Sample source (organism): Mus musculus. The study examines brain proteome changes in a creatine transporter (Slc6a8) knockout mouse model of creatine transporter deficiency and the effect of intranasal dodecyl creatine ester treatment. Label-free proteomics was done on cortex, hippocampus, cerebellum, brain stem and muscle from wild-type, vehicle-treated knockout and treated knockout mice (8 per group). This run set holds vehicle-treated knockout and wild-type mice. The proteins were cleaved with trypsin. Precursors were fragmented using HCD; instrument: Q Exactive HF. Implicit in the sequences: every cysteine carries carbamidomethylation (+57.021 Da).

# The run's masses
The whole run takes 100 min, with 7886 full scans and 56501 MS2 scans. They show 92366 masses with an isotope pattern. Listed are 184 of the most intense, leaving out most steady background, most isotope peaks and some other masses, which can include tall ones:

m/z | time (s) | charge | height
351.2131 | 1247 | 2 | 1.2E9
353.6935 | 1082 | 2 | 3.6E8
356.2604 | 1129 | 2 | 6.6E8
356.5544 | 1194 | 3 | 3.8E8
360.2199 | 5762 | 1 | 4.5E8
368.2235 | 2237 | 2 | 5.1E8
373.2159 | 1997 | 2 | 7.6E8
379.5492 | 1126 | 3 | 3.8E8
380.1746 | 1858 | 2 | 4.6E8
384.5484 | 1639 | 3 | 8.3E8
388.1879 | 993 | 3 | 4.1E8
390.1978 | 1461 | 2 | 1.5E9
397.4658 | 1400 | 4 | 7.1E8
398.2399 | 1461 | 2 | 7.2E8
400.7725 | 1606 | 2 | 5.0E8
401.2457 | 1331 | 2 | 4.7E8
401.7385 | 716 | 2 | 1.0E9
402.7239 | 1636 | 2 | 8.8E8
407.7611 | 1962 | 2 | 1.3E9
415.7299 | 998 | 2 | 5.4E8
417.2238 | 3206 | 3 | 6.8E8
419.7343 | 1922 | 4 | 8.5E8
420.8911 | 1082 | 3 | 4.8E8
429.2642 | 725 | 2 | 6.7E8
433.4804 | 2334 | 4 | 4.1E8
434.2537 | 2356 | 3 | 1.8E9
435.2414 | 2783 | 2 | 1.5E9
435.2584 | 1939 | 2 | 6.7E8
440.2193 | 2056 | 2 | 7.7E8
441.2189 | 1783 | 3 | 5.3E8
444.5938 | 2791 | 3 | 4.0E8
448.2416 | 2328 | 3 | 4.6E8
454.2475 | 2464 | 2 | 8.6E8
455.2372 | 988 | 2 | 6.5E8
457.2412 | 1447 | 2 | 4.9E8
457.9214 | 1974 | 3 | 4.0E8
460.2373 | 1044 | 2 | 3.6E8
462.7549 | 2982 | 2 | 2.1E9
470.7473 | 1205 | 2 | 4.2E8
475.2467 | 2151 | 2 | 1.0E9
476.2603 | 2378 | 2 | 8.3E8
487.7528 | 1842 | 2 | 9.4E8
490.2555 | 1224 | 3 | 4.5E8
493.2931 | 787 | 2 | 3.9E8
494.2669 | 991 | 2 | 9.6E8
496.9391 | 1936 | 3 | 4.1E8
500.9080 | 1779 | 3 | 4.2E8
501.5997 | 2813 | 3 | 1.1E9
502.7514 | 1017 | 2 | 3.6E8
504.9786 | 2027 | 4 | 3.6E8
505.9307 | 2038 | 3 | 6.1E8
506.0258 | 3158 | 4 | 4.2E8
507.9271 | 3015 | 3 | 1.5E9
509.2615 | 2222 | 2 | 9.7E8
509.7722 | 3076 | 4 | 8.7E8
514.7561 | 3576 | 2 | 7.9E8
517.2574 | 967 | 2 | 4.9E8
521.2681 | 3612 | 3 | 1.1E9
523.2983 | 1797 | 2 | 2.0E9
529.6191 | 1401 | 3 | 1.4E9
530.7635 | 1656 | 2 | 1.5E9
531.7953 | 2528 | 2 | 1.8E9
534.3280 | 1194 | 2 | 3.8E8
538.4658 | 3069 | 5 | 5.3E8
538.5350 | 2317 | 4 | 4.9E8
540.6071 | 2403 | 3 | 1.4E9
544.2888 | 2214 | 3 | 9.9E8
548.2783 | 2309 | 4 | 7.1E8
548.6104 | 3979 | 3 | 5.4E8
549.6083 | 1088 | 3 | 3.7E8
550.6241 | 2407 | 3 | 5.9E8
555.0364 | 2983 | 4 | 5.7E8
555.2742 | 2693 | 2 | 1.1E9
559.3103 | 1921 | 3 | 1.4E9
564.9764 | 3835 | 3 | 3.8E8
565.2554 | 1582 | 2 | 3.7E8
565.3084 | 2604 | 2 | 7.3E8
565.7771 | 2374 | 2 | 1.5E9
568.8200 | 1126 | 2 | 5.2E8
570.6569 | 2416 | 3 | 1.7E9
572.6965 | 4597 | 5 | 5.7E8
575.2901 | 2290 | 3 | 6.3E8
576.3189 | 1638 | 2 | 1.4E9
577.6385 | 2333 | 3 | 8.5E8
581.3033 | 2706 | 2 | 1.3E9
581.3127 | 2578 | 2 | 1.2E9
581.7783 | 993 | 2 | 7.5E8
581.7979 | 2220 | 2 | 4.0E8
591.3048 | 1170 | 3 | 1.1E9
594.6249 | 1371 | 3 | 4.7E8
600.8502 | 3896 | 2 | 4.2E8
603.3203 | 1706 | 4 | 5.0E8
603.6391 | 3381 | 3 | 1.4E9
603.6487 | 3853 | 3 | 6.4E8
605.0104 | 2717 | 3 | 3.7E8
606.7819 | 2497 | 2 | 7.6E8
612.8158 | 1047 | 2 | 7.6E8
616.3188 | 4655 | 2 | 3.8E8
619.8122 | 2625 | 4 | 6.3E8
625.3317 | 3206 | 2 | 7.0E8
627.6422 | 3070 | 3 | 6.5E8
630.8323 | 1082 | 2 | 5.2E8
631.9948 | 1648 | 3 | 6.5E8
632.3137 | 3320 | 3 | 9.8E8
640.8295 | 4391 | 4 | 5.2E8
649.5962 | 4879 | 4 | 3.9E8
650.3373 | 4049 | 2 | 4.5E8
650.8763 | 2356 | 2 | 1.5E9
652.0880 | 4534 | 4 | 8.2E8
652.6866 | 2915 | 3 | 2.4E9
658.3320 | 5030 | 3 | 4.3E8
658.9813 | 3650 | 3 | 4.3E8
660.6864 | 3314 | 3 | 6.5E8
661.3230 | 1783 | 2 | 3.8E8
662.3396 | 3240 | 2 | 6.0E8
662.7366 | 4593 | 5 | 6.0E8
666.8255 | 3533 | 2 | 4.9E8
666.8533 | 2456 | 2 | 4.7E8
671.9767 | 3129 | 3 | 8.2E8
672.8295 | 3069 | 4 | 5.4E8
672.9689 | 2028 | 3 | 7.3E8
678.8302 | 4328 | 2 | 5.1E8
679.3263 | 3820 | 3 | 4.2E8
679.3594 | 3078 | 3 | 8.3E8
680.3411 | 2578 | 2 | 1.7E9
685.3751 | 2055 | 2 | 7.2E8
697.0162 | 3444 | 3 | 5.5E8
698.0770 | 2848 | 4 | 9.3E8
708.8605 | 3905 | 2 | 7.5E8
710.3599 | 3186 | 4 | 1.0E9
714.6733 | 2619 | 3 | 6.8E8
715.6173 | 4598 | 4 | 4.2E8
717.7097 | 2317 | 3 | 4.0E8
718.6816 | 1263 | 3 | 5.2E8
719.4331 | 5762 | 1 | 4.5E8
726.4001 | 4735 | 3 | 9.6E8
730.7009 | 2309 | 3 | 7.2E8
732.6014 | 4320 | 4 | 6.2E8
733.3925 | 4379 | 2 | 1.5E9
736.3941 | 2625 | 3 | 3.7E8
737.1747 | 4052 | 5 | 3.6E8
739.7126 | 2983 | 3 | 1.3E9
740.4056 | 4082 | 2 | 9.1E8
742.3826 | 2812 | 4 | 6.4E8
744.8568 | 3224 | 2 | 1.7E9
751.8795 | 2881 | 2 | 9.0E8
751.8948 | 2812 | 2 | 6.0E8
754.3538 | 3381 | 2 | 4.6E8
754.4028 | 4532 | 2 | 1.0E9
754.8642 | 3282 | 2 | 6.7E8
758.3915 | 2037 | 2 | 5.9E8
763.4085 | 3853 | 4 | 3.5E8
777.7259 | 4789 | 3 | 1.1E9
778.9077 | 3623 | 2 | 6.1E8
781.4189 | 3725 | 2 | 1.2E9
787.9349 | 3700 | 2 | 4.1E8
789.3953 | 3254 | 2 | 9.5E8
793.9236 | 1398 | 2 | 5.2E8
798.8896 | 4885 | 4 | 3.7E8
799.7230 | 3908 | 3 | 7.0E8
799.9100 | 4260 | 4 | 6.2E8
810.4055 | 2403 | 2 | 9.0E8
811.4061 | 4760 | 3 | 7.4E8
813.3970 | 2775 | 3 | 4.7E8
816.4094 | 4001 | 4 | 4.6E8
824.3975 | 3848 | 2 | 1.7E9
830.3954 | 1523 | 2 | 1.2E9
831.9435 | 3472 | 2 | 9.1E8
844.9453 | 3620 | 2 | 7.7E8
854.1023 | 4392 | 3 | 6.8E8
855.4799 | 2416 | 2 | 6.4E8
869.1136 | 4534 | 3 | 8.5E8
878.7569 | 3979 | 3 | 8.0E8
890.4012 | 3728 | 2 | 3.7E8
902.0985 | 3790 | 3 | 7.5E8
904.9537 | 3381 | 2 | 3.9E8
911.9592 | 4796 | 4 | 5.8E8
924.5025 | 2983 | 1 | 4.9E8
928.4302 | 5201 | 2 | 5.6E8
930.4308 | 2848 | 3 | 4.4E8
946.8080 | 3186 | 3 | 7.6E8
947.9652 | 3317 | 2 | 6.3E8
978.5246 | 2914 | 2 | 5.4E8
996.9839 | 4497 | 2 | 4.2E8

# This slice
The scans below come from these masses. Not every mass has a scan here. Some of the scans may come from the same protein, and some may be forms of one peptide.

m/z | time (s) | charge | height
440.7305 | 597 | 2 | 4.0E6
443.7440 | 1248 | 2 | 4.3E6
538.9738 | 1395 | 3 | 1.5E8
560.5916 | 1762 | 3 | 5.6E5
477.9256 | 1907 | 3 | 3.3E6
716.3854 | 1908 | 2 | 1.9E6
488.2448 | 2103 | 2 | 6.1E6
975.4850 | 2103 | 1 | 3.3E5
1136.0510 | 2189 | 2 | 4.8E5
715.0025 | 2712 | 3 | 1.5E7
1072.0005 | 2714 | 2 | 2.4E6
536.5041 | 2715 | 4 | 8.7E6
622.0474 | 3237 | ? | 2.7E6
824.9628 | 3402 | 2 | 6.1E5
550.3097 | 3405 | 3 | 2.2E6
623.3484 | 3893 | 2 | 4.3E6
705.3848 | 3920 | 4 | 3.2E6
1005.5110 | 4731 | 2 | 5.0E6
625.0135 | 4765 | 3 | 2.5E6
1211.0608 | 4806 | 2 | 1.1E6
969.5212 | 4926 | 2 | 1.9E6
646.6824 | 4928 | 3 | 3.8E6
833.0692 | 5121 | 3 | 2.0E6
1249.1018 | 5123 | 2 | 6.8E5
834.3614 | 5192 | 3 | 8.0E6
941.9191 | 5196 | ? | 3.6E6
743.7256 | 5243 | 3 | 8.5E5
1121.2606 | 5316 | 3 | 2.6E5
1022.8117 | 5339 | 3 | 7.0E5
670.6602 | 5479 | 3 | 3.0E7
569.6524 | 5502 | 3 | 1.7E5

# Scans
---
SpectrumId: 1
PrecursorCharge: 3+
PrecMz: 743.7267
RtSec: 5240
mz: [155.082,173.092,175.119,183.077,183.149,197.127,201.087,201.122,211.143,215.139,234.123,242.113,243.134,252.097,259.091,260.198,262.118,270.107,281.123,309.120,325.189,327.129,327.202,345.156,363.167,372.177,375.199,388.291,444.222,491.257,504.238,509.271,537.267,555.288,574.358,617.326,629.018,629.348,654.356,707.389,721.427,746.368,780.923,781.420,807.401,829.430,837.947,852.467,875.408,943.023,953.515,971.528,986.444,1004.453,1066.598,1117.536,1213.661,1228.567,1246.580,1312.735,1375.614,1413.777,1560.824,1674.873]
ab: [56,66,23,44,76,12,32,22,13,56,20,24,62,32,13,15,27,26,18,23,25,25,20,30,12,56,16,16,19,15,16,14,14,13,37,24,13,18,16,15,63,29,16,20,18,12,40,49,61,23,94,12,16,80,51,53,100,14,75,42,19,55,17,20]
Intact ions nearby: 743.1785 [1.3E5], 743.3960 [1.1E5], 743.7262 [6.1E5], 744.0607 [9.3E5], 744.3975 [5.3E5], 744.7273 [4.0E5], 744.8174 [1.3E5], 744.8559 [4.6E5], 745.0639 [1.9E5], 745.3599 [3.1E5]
Peptide: EASGPINFTVFLTMFGEKLK
How sure: 99%
Other contenders: -
Assignments:
- y2, 260.198
- y3, 388.291
- y5, 574.358
- y6, 721.427
- y7, 852.467
- y8, 953.515
- y9, 1066.598
- y10, 1213.661
- y11, 1312.735
- y12, 1413.777
- y12++, 707.389
- y13, 1560.824
- y13++, 780.923
- y14, 1674.873
- y14++, 837.947
- y16++, 943.023
- y17++, 971.528
- b2, 201.087
- b6, 555.288
- y14-NH3++, 829.430
- b2-H2O, 183.077
- b3-H2O, 270.107
- b4-H2O, 327.129
- b6-H2O, 537.267
- a2, 173.092
- internal GP, 155.082
- internal PI-CO, 183.149
- internal LT-H2O, 197.127
- internal TV, 201.122
- internal PI, 211.143
- internal LT, 215.139
- internal NF-CO, 234.123
- internal SGP, 242.113
- internal NF, 262.118
- internal PIN, 325.189
- internal NFT-H2O, 345.156
- internal NFT, 363.167
- y13++ M+1, 781.420

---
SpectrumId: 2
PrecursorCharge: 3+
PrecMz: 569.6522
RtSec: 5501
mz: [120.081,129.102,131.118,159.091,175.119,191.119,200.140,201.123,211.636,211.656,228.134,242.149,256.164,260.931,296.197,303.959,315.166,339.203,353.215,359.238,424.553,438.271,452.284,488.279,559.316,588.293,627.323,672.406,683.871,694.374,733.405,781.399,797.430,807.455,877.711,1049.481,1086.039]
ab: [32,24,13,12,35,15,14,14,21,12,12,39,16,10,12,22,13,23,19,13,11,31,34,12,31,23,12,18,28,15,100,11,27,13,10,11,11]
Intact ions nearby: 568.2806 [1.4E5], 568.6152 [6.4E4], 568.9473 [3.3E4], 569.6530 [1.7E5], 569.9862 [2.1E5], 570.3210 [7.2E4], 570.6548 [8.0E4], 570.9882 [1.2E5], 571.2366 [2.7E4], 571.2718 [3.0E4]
Peptide: IQVIDISMILAEAIR, carrying a sodium ion in place of a proton (+21.982 Da) at an undetermined site
How sure: 90%
Other contenders: -
Assignments:
- y1, 175.119
- y3, 359.238
- y4, 488.279
- y5, 559.316
- y6, 672.406
- y11++, 627.323
- y12++, 683.871
- y13++, 733.405
- y14++, 797.430
- b2, 242.149
- internal QV-CO, 200.140
- internal IS, 201.123
- internal QV, 228.134

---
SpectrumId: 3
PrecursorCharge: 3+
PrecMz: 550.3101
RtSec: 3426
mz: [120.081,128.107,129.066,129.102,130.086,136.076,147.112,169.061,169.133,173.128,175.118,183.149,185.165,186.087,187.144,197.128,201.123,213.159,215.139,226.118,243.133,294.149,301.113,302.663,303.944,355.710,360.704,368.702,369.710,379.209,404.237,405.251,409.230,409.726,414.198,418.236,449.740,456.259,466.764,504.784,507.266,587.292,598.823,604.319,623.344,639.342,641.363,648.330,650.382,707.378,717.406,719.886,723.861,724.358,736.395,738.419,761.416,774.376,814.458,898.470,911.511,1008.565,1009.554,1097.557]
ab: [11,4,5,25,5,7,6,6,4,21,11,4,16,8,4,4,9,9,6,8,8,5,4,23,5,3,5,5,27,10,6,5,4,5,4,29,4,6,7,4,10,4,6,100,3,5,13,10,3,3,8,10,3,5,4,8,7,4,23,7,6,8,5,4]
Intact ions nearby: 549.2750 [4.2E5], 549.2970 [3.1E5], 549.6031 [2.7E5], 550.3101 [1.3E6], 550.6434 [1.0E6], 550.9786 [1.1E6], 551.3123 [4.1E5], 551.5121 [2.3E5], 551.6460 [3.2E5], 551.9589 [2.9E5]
Peptide: GQDIKVPPPLPQFGR
How sure: 99%
Other contenders: -
Assignments:
- y1, 175.118
- y3, 379.209
- y4, 507.266
- y5, 604.319
- y5++, 302.663
- y6, 717.406
- y7, 814.458
- y8, 911.511
- y8++, 456.259
- y9, 1008.565
- y9++, 504.784
- b2, 186.087
- b3, 301.113
- b4, 414.198
- b6, 641.363
- b7, 738.419
- b7++, 369.710
- b8++, 418.236
- b9++, 466.764
- y5-NH3, 587.292
- y5-NH3++, 294.149
- b2-NH3, 169.061
- b6-H2O, 623.344
- b7-H2O++, 360.704
- b8-H2O++, 409.230
- b8-NH3++, 409.726
- internal VP-CO, 169.133
- internal VP, 197.128
- internal PQ, 226.118
- internal PPPL, 405.251
- immonium F, 120.081

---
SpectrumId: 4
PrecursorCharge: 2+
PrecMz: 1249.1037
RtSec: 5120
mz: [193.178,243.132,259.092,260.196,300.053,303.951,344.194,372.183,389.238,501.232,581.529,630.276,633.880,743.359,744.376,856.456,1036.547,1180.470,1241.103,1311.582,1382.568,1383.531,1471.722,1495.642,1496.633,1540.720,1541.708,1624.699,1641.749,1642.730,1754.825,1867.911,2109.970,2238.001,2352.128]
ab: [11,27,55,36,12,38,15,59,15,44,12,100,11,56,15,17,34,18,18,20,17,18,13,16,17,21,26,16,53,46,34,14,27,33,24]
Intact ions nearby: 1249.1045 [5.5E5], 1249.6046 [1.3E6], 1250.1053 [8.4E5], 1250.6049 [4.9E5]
Peptide: (pyro)-QFLEELLTTQCDRFSQEEIK
How sure: 90%
Other contenders: -
Assignments:
- y2, 260.196
- y3, 389.238
- y8, 1036.547
- y10, 1311.582
- y12, 1540.720
- y13, 1641.749
- y14, 1754.825
- y15, 1867.911
- b4, 501.232
- b5, 630.276
- b6, 743.359
- b18, 2238.001
- a3, 344.194
- internal LE, 243.132
- internal EE, 259.092

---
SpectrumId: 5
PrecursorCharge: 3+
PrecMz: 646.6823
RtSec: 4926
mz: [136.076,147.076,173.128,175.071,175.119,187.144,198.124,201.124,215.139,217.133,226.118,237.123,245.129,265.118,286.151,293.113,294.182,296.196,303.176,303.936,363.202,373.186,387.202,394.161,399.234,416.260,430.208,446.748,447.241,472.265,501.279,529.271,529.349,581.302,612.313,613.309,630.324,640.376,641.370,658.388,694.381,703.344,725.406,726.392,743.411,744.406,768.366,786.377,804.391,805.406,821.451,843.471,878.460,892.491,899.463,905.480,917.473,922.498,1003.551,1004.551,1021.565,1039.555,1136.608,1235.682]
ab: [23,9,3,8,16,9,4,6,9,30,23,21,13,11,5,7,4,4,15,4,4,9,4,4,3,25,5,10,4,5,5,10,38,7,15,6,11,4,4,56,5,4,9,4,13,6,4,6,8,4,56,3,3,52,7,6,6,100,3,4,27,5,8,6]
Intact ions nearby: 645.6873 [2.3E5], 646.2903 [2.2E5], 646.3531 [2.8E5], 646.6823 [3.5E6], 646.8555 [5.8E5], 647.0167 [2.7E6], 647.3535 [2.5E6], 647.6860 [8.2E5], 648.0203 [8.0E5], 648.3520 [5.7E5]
Peptide: SSPQFGVTLVTYELLQR
How sure: 99%
Other contenders: -
Assignments:
- y1, 175.119
- y2, 303.176
- y3, 416.260
- y4, 529.349
- y5, 658.388
- y6, 821.451
- y7, 922.498
- y8, 1021.565
- y10, 1235.682
- b2, 175.071
- b7, 703.344
- b8, 804.391
- b9, 917.473
- y2-NH3, 286.151
- y3-NH3, 399.234
- y5-H2O, 640.376
- y5-NH3, 641.370
- y7-NH3, 905.480
- y8-H2O, 1003.551
- y8-NH3, 1004.551
- b8-H2O, 786.377
- b9-H2O, 899.463
- a2, 147.076
- internal VT-CO, 173.128
- internal TL-CO, 187.144
- internal PQ-CO, 198.124
- internal VT, 201.124
- internal TL, 215.139
- internal PQ, 226.118
- internal TY-CO, 237.123
- internal TY, 265.118
- internal YE, 293.113
- internal PQF, 373.186
- internal TYE, 394.161
- internal PQFG, 430.208
- internal PQFGVT, 630.324
- immonium Y, 136.076

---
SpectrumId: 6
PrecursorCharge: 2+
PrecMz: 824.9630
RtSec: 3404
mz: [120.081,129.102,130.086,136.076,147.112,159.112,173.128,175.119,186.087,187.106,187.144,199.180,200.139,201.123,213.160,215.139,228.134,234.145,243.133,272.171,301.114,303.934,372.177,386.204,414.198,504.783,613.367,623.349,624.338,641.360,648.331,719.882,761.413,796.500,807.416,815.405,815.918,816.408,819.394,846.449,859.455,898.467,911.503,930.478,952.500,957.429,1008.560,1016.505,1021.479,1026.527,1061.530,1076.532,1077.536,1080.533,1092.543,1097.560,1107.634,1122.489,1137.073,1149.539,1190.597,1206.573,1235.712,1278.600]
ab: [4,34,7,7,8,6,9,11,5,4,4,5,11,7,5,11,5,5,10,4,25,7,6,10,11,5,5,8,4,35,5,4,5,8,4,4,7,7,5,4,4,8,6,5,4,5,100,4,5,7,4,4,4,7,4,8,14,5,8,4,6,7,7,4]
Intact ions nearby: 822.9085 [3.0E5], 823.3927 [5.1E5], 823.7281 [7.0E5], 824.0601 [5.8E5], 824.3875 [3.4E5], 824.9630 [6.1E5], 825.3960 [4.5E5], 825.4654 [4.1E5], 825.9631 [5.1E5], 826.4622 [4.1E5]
The same neutral mass as scan 3, at another charge and at about the same time. Shared peaks include that scan's b2, b3, b4, b6, y1, y8, y9 and y9++.
Peptide: GQDIKVPPPLPQFGR
How sure: 99%
Other contenders: -
Assignments:
- y1, 175.119
- y8, 911.503
- y9, 1008.560
- y9++, 504.783
- y10, 1107.634
- b2, 186.087
- b3, 301.114
- b4, 414.198
- b6, 641.360
- b6-H2O, 623.349
- b6-NH3, 624.338
- a4, 386.204
- a6, 613.367
- immonium F, 120.081
Apparently also in the isolation window: LVLEVAQHLGESTVR, 2+, precursor 825.96. Ions: b2 213.160, y6 648.331, y7 761.413, y8 898.467, y9 1026.527, y10 1097.560

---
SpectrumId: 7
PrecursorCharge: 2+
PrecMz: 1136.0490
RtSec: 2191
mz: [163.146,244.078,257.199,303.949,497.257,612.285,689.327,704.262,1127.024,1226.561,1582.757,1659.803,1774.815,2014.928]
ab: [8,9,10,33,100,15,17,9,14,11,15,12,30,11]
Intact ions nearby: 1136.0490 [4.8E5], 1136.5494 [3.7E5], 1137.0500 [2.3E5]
Peptide: KKMEGDLNEMEIQLS(fo)HANR
How sure: 35%
Other contenders: -
Assignments:
- y4, 497.257
- y5, 612.285
- y13, 1582.757
- b2, 257.199
- b6, 689.327
- b14, 1659.803
- b15, 1774.815
- precursor-H2O++, 1127.024

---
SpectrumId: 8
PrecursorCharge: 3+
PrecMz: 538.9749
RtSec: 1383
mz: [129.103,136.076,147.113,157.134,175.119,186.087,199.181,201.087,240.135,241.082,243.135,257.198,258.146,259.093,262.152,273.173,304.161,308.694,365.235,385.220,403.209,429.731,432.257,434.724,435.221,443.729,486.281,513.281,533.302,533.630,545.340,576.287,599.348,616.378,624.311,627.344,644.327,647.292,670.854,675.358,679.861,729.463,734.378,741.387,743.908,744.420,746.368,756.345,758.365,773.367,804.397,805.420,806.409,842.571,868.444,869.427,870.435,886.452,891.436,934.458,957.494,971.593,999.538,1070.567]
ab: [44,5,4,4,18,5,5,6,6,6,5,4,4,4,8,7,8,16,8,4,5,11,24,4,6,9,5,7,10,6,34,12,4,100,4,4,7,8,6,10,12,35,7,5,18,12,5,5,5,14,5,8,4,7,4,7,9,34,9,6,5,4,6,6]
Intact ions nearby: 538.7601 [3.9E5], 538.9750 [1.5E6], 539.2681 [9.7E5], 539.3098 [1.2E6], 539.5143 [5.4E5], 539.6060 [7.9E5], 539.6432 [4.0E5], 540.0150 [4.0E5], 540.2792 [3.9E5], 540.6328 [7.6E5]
Peptide: (ac)-SMAWRVLLKALER
How sure: 30%
Other contenders: (ac)-SMAWRVLLAKLER (prob. 5%)
Two adjacent residues could be the other way round.
Assignments, assuming the first:
- y1, 175.119
- y2, 304.161
- y5, 616.378
- y5++, 308.694
- y6, 729.463
- y6++, 365.235
- b6, 773.367
- b7, 886.452
- b7++, 443.729
- b8, 999.538
- y5-NH3, 599.348
- b6-NH3, 756.345
- b7-H2O, 868.444
- b7-NH3, 869.427
- b7-H2O++, 434.724
- b7-NH3++, 435.221
- precursor-NH3+++, 533.302
- internal LE, 243.135

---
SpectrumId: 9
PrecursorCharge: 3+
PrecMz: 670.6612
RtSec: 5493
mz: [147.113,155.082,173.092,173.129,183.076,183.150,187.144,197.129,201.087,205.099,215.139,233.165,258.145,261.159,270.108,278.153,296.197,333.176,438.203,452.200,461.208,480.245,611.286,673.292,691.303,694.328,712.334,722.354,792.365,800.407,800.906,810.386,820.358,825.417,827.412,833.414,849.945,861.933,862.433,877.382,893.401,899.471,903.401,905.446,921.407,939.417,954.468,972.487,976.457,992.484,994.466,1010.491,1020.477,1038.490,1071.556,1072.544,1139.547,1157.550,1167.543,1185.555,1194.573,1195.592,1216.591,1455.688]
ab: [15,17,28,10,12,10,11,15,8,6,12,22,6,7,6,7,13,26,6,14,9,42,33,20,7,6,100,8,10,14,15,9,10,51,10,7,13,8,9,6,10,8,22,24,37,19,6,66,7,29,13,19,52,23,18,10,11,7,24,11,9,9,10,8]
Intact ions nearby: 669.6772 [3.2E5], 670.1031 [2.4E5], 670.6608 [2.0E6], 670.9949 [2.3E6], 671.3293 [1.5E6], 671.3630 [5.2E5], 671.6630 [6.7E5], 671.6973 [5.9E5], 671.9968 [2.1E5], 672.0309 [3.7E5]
Peptide: unknown

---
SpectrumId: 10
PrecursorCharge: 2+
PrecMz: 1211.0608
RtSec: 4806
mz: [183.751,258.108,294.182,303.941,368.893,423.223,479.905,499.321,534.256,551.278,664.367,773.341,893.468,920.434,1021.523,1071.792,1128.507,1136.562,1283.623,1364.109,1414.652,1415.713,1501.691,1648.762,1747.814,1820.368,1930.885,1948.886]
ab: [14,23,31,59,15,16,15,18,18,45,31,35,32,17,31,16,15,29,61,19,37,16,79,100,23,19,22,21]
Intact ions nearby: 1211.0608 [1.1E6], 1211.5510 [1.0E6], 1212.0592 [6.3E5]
Peptide: AGAEGSSNVFSMFDQTQIQEFK
How sure: 90%
Other contenders: -
Assignments:
- y2, 294.182
- y3, 423.223
- y4, 551.278
- y5, 664.367
- y7, 893.468
- y8, 1021.523
- y9, 1136.562
- y10, 1283.623
- y11, 1414.652
- y12, 1501.691
- y13, 1648.762
- y14, 1747.814
- y16, 1948.886
- b9, 773.341
- y4-NH3, 534.256
- y16-H2O, 1930.885
- internal QE, 258.108

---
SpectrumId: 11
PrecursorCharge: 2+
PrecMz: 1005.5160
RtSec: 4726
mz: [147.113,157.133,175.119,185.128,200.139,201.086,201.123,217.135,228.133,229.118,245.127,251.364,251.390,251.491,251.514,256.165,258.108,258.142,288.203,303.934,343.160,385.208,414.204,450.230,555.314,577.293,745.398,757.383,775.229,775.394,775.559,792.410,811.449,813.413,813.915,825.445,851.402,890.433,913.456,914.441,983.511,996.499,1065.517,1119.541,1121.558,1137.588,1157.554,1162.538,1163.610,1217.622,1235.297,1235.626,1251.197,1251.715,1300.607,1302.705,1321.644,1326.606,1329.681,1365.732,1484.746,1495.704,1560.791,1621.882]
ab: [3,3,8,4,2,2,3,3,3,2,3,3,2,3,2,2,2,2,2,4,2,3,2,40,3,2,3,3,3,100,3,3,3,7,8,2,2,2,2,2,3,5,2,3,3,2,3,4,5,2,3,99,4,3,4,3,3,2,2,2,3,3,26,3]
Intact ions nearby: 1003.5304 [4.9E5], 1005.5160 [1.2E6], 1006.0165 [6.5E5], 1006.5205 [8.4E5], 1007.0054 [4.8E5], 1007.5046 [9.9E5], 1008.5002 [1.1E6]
Peptide: AIAELGIYPAVDPLDSTSR with a sodium ion in place of a proton (+21.982 Da); the site is not settled
How sure: 40%
Other contenders: -
Assignments:
- y1, 175.119
- y4, 450.230
- y7, 775.394
- y15++, 813.413
- y17++, 913.456
- b2, 185.128
- b3, 256.165
- b4, 385.208
- b6, 555.314
- b12, 1235.626
- b15, 1560.791
- y2-NH3, 245.127
- y7-H2O, 757.383
- y11-NH3, 1162.538
- y14-NH3, 1495.704
- b12-H2O, 1217.622
- a2, 157.133
- precursor-H2O++, 996.499
- internal AE, 201.086
- internal LD-CO, 201.123
- internal LD, 229.118
- y15++ M+1, 813.915

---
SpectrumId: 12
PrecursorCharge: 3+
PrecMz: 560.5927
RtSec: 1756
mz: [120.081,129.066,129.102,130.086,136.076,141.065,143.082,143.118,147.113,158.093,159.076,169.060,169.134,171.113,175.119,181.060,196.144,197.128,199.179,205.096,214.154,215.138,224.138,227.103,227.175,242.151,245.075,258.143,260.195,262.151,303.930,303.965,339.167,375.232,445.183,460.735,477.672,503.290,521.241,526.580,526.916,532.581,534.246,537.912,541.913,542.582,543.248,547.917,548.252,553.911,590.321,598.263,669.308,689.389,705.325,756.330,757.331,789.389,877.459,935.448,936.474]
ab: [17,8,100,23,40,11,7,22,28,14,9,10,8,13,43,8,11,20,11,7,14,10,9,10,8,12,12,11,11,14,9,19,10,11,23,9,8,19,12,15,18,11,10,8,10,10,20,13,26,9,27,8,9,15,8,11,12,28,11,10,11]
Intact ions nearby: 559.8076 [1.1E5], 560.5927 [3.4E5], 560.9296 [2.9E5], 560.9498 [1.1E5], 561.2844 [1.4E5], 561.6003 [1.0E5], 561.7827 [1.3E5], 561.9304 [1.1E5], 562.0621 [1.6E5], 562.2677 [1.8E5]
Peptide: unknown

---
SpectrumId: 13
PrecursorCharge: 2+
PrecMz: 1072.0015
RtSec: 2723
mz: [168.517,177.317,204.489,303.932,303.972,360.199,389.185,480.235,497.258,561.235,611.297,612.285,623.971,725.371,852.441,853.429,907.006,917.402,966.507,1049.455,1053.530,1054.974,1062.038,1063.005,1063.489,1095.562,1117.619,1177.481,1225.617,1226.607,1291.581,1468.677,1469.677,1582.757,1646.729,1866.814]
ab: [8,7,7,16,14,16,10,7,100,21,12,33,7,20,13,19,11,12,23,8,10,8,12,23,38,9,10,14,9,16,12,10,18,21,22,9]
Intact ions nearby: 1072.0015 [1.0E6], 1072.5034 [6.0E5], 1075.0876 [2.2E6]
Peptide: KMEGDLNEMEIQLS(fo)HANR
How sure: 90%
Other contenders: -
Assignments:
- y3, 360.199
- y4, 497.258
- y5, 612.285
- y6, 725.371
- y7, 853.429
- y8, 966.507
- y9, 1095.562
- y10, 1226.607
- y12, 1469.677
- y13, 1582.757
- b3, 389.185
- b5, 561.235
- b8, 917.402
- b10, 1177.481
- b14, 1646.729
- y4-NH3, 480.235
- y16-NH3, 1866.814
- precursor-H2O++, 1063.005
- precursor-NH3++, 1063.489

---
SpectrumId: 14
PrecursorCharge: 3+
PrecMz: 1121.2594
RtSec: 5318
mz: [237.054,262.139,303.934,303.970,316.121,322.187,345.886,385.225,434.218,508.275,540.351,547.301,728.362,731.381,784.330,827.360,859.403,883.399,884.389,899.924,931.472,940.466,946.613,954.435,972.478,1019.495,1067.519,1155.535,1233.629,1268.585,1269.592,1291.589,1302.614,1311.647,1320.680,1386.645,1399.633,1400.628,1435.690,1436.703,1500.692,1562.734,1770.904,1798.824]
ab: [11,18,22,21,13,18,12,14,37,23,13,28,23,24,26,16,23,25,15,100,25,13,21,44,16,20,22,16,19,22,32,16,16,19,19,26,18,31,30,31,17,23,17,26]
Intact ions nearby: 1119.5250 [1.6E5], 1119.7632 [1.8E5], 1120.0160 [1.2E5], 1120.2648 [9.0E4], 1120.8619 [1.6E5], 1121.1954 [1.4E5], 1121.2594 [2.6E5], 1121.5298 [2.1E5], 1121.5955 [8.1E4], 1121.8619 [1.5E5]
Peptide: AILKNPPVILYDEATSSLDSITEETILGAMR as its M+1 isotope
How sure: 60%
Other contenders: -
Assignments:
- y4, 434.218
- y5, 547.301
- y11, 1233.629
- y12, 1320.680
- y13, 1435.690
- b5, 540.351
- b9, 946.613
- y6-NH3++, 322.187
- y13 M+1, 1436.703

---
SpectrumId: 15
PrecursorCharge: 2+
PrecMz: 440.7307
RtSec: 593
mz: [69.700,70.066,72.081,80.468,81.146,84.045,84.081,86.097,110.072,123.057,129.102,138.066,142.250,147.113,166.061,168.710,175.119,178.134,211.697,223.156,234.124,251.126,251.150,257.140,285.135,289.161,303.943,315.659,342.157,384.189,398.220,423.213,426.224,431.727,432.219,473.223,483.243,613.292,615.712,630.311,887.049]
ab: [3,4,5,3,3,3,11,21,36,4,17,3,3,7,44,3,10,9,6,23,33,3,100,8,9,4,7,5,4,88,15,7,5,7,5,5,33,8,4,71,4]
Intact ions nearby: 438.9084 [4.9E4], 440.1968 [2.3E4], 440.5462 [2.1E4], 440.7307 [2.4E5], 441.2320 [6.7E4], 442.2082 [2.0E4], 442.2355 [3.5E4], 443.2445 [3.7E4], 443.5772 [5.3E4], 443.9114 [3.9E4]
Peptide: LHFGHNR
How sure: 99%
Other contenders: -
Assignments:
- y1, 175.119
- y2, 289.161
- y3, 426.224
- y4, 483.243
- y5, 630.311
- y5++, 315.659
- y6++, 384.189
- b2, 251.150
- b3, 398.220
- a2, 223.156
- precursor-H2O++, 431.727
- precursor-NH3++, 432.219
- internal HF-CO, 257.140
- internal HF, 285.135
- internal HFG, 342.157
- immonium L/I, 86.097
- immonium H, 110.072

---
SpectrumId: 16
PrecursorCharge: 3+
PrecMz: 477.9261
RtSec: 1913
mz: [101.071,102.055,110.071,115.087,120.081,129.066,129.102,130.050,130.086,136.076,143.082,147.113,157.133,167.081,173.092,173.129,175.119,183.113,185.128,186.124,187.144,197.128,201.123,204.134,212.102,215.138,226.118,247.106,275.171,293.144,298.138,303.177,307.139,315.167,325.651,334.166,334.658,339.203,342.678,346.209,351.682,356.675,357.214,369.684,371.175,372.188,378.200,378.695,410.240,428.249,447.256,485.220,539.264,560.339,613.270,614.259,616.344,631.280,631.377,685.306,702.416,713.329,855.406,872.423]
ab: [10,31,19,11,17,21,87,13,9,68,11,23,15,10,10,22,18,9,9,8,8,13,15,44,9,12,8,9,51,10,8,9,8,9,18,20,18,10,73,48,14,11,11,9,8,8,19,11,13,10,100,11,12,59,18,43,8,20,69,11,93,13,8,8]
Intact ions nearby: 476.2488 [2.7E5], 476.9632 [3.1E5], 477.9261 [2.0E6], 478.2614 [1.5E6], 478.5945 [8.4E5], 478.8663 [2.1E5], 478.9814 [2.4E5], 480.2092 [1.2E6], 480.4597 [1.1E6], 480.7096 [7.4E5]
Peptide: QMKNEVAALTAAGK
How sure: 99%
Other contenders: -
Assignments:
- y1, 147.113
- y2, 204.134
- y3, 275.171
- y4, 346.209
- y5, 447.256
- y6, 560.339
- y7, 631.377
- y8, 702.416
- b5, 631.280
- b8, 872.423
- y1-H2O, 129.102
- y1-NH3, 130.086
- y2-H2O, 186.124
- b3-NH3, 371.175
- b4-NH3, 485.220
- b5-H2O, 613.270
- b5-NH3, 614.259
- b5-H2O++, 307.139
- b6-NH3, 713.329
- b6-H2O++, 356.675
- b8-NH3, 855.406
- a1, 101.071
- internal AA-CO, 115.087
- internal AG, 129.066
- internal AA, 143.082
- internal AL-CO, 157.133
- internal TA, 173.092
- internal AL, 185.128
- internal LT-CO, 187.144
- internal LT-H2O, 197.128
- internal LT, 215.138
- internal AALT, 357.214
- internal KNE, 372.188
- immonium E, 102.055

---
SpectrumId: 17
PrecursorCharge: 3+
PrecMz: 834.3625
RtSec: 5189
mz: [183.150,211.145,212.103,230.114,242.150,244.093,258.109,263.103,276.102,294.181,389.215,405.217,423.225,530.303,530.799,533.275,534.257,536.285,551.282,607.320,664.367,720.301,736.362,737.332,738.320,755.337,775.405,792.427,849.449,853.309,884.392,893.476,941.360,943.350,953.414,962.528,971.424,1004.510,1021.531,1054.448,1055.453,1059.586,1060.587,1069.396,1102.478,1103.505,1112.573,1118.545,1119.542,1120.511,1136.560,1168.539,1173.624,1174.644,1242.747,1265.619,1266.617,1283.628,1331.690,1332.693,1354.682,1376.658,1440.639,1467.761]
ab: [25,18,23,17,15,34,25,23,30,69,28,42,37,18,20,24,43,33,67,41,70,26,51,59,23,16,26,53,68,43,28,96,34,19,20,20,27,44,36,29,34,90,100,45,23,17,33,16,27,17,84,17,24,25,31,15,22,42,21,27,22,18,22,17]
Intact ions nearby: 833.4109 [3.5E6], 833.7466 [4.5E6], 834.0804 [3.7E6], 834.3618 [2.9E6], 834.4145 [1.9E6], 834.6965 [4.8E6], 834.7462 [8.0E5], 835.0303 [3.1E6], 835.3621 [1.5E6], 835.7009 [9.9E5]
Peptide: AGAEGS(ph)SNVFSMFDQTQIQEFK
How sure: 45%
Other contenders: AGAEGSS(ph)NVFSMFDQTQIQEFK (prob. 40%)
Same sequence; the site is what is uncertain.
Assignments, assuming the first:
- y2, 294.181
- y3, 423.225
- y4, 551.282
- y5, 664.367
- y6, 792.427
- y7, 893.476
- y8, 1021.531
- y9, 1136.560
- y10, 1283.628
- b9, 853.309
- y3-H2O, 405.217
- y4-H2O, 533.275
- y4-NH3, 534.257
- y6-NH3, 775.405
- y8-NH3, 1004.510
- y9-H2O, 1118.545
- y9-NH3, 1119.542
- y10-H2O, 1265.619
- b9-H3PO4, 755.337
- b11-H2O, 1069.396
- internal QT-H2O, 212.103
- internal QT, 230.114
- internal QI, 242.150
- internal DQ, 244.093
- internal QE, 258.109
- internal FD, 263.103
- y10-H2O M+1, 1266.617

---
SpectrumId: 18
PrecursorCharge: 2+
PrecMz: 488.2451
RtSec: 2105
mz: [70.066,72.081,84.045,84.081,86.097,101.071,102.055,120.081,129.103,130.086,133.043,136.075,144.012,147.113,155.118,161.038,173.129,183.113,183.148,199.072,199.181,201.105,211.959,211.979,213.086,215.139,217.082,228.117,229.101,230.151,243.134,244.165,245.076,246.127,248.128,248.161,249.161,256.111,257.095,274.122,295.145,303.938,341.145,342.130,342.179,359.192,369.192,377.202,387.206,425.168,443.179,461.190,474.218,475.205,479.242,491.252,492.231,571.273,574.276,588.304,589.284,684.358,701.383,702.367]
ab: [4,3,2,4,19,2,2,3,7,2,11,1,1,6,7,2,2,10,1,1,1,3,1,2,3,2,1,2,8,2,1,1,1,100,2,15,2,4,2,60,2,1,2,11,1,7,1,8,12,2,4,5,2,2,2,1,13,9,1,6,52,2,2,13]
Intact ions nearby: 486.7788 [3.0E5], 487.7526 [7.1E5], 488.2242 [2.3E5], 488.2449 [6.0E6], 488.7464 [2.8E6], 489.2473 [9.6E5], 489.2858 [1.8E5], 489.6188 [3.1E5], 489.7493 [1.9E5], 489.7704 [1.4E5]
Peptide: SWIPWMR
How sure: 90%
Other contenders: -
Assignments:
- y3, 492.231
- y4, 589.284
- y4++, 295.145
- y5, 702.367
- y3-NH3, 475.205
- y4-H2O, 571.273
- b3-H2O, 369.192
- precursor-H2O++, 479.242
- immonium P, 70.066
- immonium L/I, 86.097

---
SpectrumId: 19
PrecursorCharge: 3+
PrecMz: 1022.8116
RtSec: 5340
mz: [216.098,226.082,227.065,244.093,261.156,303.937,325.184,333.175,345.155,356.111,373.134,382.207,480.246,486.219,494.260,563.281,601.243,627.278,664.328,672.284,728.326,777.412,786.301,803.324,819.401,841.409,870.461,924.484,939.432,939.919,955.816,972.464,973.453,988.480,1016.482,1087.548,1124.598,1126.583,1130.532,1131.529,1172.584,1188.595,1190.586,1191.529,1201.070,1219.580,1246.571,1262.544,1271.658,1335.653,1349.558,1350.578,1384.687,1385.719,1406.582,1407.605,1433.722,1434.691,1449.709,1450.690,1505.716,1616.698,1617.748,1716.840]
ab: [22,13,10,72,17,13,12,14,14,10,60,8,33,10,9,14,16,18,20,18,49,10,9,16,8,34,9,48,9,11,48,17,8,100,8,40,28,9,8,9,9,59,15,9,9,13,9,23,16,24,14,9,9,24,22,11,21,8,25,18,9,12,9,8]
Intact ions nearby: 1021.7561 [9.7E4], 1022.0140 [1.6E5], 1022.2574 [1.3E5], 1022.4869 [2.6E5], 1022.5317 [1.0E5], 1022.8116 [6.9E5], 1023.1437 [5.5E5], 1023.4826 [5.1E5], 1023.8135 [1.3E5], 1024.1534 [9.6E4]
Peptide: NEELDAMMKEASGPINFTVFLTM(ox)FGEK as its M+1 isotope
How sure: 50%
Other contenders: NEELDAMMKEASGPIN(deam)FTVFLTM(ox)FGEK (prob. 40%)
A deamidated peptide is hard to tell from a heavier isotope of the unmodified one.
Assignments, assuming the first:
- y3, 333.175
- y4, 480.246
- y5, 627.278
- y6, 728.326
- y7, 841.409
- y8, 988.480
- y9, 1087.548
- y10, 1188.595
- y11, 1335.653
- y12, 1449.709
- y15, 1716.840
- b2, 244.093
- b3, 373.134
- b4, 486.219
- b5, 601.243
- b6, 672.284
- b7, 803.324
- b11, 1262.544
- b12, 1349.558
- b13, 1406.582
- b17++, 939.432
- y5-CH4SO, 563.281
- y6-CH4SO, 664.328
- y7-CH4SO, 777.412
- y8-CH4SO, 924.484
- y10-CH4SO, 1124.598
- y11-CH4SO, 1271.658
- b2-H2O, 226.082
- b2-NH3, 227.065
- b3-NH3, 356.111
- b7-NH3, 786.301
- a2, 216.098
- precursor-H2O+++, 1016.482
- internal PIN, 325.184
- internal GPIN, 382.207

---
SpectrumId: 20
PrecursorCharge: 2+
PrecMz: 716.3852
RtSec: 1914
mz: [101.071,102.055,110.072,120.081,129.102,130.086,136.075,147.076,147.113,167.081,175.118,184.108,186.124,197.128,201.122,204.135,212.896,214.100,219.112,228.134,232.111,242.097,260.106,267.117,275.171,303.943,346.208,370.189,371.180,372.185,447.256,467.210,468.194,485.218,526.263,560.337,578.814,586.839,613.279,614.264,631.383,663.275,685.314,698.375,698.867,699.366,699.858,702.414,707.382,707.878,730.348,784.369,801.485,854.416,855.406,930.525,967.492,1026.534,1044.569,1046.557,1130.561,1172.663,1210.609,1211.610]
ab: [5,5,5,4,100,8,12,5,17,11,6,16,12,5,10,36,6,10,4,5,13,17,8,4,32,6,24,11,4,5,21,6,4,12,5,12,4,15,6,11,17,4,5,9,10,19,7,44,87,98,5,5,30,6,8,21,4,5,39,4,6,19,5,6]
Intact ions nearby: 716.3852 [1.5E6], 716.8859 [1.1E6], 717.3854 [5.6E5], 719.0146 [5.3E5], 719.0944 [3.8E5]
Same neutral mass as scan 16, in a different charge state and at about the same time. The peaks in common include that scan's y1, y2, y3, y4, y5, y6, y7 and y8.
Peptide: QMKNEVAALTAAGK
How sure: 99%
Other contenders: -
Assignments:
- y1, 147.113
- y2, 204.135
- y3, 275.171
- y4, 346.208
- y5, 447.256
- y6, 560.337
- y7, 631.383
- y8, 702.414
- y9, 801.485
- y10, 930.525
- y11, 1044.569
- y12, 1172.663
- y12++, 586.839
- b2, 260.106
- b6, 730.348
- y1-H2O, 129.102
- y1-NH3, 130.086
- y2-H2O, 186.124
- b2-H2O, 242.097
- b3-H2O, 370.189
- b4-NH3, 485.218
- b5-H2O, 613.279
- b5-NH3, 614.264
- b7-NH3, 784.369
- b8-H2O, 854.416
- b8-NH3, 855.406
- b12-NH3, 1211.610
- a1, 101.071
- a2, 232.111
- precursor-H2O++, 707.382
- precursor-NH3++, 707.878
- internal KNE, 372.185
- immonium E, 102.055

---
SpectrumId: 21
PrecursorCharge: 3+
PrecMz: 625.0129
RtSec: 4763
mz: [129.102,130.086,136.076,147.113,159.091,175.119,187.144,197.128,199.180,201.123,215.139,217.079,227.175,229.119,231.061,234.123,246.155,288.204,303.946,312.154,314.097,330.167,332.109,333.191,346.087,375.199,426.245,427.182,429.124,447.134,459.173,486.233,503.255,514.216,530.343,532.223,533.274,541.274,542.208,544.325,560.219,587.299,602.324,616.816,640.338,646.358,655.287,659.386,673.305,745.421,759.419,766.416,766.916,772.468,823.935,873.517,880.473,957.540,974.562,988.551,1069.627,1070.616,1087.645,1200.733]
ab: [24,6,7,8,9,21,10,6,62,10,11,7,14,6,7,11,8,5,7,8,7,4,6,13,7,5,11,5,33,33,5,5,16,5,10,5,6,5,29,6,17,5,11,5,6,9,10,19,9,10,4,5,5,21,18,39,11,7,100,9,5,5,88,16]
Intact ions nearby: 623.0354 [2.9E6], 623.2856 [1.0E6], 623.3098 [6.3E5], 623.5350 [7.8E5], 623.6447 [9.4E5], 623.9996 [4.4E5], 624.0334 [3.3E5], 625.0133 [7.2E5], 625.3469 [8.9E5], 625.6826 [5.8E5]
Peptide: ILDDDTIITTLENLKR
How sure: 99%
Other contenders: -
Assignments:
- y1, 175.119
- y4, 530.343
- y5, 659.386
- y6, 772.468
- y7, 873.517
- y8, 974.562
- y9, 1087.645
- y9++, 544.325
- y10, 1200.733
- y13++, 766.416
- y14++, 823.935
- y15++, 880.473
- b2, 227.175
- b6, 673.305
- y8-NH3, 957.540
- y9-H2O, 1069.627
- y9-NH3, 1070.616
- b6-H2O, 655.287
- a2, 199.180
- internal TI-CO, 187.144
- internal TI-H2O, 197.128
- internal LD-CO, 201.123
- internal TI, 215.139
- internal LD, 229.119
- internal DD, 231.061
- internal DTI-H2O, 312.154
- internal DDT-H2O, 314.097
- internal DTI, 330.167
- internal DDT, 332.109
- internal DDD, 346.087
- internal DDDT, 447.134
- internal LDDD, 459.173
- y13++ M+1, 766.916

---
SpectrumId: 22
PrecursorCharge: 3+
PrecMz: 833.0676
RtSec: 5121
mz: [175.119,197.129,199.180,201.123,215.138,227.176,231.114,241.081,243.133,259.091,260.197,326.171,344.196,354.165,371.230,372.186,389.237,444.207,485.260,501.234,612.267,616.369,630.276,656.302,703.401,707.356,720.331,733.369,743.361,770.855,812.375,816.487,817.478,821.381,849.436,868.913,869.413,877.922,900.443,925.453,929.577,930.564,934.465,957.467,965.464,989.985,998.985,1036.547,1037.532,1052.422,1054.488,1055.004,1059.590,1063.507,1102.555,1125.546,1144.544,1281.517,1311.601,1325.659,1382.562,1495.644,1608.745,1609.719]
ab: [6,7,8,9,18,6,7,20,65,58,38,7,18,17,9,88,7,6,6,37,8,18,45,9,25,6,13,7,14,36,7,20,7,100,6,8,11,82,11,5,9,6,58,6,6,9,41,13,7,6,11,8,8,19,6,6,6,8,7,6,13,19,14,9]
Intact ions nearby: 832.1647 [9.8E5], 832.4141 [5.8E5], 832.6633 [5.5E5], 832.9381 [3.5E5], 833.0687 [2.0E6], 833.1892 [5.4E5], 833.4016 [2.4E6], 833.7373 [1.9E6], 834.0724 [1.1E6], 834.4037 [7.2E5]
The same neutral mass as scan 4, at another charge and at about the same time. The peaks in common include that scan's b4, b5, b6, y2, y3, y8 and y10.
Peptide: (pyro)-QFLEELLTTQCDRFSQEEIK
How sure: 99%
Other contenders: -
Assignments:
- y2, 260.197
- y3, 389.237
- y6, 733.369
- y8, 1036.547
- y10, 1311.601
- y10++, 656.302
- y11++, 720.331
- y12++, 770.855
- y13++, 821.381
- y14++, 877.922
- y15++, 934.465
- y16++, 998.985
- y17++, 1063.507
- b4, 501.234
- b5, 630.276
- b6, 743.361
- y3-H2O, 371.230
- y13-H2O++, 812.375
- y14-H2O++, 868.913
- y14-NH3++, 869.413
- y15-H2O++, 925.453
- y16-H2O++, 989.985
- b5-H2O, 612.267
- a2, 231.114
- a3, 344.196
- internal LT-H2O, 197.129
- internal LL-CO, 199.180
- internal LT, 215.138
- internal LL, 227.176
- internal EE-H2O, 241.081
- internal LE, 243.133
- internal EE, 259.091
- internal LEEL, 485.260

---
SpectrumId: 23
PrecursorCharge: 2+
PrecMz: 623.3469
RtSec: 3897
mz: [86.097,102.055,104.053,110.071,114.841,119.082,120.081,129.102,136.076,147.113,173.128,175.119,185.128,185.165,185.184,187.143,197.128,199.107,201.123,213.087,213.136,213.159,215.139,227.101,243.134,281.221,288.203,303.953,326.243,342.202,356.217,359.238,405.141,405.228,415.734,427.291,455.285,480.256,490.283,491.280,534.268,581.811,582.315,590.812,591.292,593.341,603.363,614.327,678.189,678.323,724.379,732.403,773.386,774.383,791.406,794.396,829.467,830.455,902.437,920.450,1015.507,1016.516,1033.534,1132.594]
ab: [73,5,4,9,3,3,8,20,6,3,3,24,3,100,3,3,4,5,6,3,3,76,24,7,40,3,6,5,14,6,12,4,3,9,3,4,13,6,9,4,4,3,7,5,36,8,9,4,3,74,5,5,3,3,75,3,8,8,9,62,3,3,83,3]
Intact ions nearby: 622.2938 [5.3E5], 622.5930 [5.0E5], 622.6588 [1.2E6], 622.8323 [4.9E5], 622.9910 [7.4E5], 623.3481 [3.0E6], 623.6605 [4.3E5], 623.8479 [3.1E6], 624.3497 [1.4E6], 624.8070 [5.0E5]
Peptide: LVLELSGEMVR
How sure: 99%
Other contenders: -
Assignments:
- y1, 175.119
- y3, 405.228
- y4, 534.268
- y5, 591.292
- y6, 678.323
- y7, 791.406
- y8, 920.450
- y9, 1033.534
- y10, 1132.594
- b2, 213.159
- b3, 326.243
- b4, 455.285
- y7-NH3, 774.383
- y8-H2O, 902.437
- y9-NH3, 1016.516
- a2, 185.165
- a4, 427.291
- internal LS-CO, 173.128
- internal LS, 201.123
- internal LE-CO, 215.139
- internal LE, 243.134
- internal VLE, 342.202
- internal LEL, 356.217
- internal SGEM, 405.141
- immonium L/I, 86.097
- immonium E, 102.055
- immonium M, 104.053
Apparently also in the isolation window: TQIHIMPDTPEIMLAR, 3+, precursor 622.66. Ions: y3 359.238, b4 480.256, y4 490.283, b5 593.341, y5 603.363, b6 724.379, y6 732.403

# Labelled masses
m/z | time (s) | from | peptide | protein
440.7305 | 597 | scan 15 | LHFGHNR | Slc25a12
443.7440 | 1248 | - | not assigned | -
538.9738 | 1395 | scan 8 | (ac)-SMAWRVLLKALER (only a guess) | Dync1h1, if the peptide is right
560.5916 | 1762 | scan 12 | not assigned | -
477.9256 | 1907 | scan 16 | QMKNEVAALTAAGK | Atp5f1c
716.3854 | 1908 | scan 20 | QMKNEVAALTAAGK | Atp5f1c
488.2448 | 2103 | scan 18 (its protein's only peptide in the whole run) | SWIPWMR | Filip1 (rests on one peptide)
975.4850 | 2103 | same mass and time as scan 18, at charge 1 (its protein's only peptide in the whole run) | SWIPWMR | Filip1 (rests on one peptide)
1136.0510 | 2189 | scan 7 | KKMEGDLNEMEIQLS(fo)HANR (only a guess) | Myh7, if the peptide is right
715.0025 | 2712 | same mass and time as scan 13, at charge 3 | KMEGDLNEMEIQLS(fo)HANR | Myh7
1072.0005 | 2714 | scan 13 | KMEGDLNEMEIQLS(fo)HANR | Myh7
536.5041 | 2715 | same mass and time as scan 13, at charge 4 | KMEGDLNEMEIQLS(fo)HANR | Myh7
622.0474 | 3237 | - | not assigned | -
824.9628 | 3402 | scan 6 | GQDIKVPPPLPQFGR | Ckmt2
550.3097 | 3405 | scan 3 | GQDIKVPPPLPQFGR | Ckmt2
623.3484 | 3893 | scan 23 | LVLELSGEMVR | Ndufs2
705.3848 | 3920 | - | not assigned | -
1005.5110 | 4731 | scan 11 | AIAELGIYPAVDPLDSTSR and a sodium ion in place of a proton (+21.982 Da), position not fixed by the fragments (only a guess) | Atp5f1b, if the peptide is right
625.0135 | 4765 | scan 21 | ILDDDTIITTLENLKR | Dync1h1
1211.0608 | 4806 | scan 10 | AGAEGSSNVFSMFDQTQIQEFK | Myl11
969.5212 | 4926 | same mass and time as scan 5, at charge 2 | SSPQFGVTLVTYELLQR | Slc25a12
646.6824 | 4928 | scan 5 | SSPQFGVTLVTYELLQR | Slc25a12
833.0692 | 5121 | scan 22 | (pyro)-QFLEELLTTQCDRFSQEEIK | Myl11
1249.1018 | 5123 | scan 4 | (pyro)-QFLEELLTTQCDRFSQEEIK | Myl11
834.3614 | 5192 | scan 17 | AGAEGS(ph)SNVFSMFDQTQIQEFK (site uncertain) | Myl11
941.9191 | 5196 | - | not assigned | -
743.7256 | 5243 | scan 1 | EASGPINFTVFLTMFGEKLK | Myl11
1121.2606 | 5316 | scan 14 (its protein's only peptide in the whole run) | AILKNPPVILYDEATSSLDSITEETILGAMR as its M+1 isotope (uncertain) | Abcb7, if the peptide is right (rests on one peptide)
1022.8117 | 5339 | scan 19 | NEELDAMMKEASGPINFTVFLTM(ox)FGEK as its M+1 isotope (uncertain) | Myl11
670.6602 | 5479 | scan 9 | not assigned | -
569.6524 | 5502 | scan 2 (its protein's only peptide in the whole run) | IQVIDISMILAEAIR with a sodium ion in place of a proton (+21.982 Da) (unlocalised) | Prps1 (or a close relative) (rests on one peptide)

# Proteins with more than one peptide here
- Scans 1, 4, 10, 17, 19 and 22: 4 peptides of Myosin regulatory light chain 11 (Myl11, P97457). These scans cover residues 10-31, 64-92 and 118-137 of its 169 residues.
- Scans 5 and 15: 2 peptides of Electrogenic aspartate/glutamate antiporter SLC25A12, mitochondrial (Slc25a12, Q8BH59). These scans cover residues 135-141 and 587-603 of its 677 residues.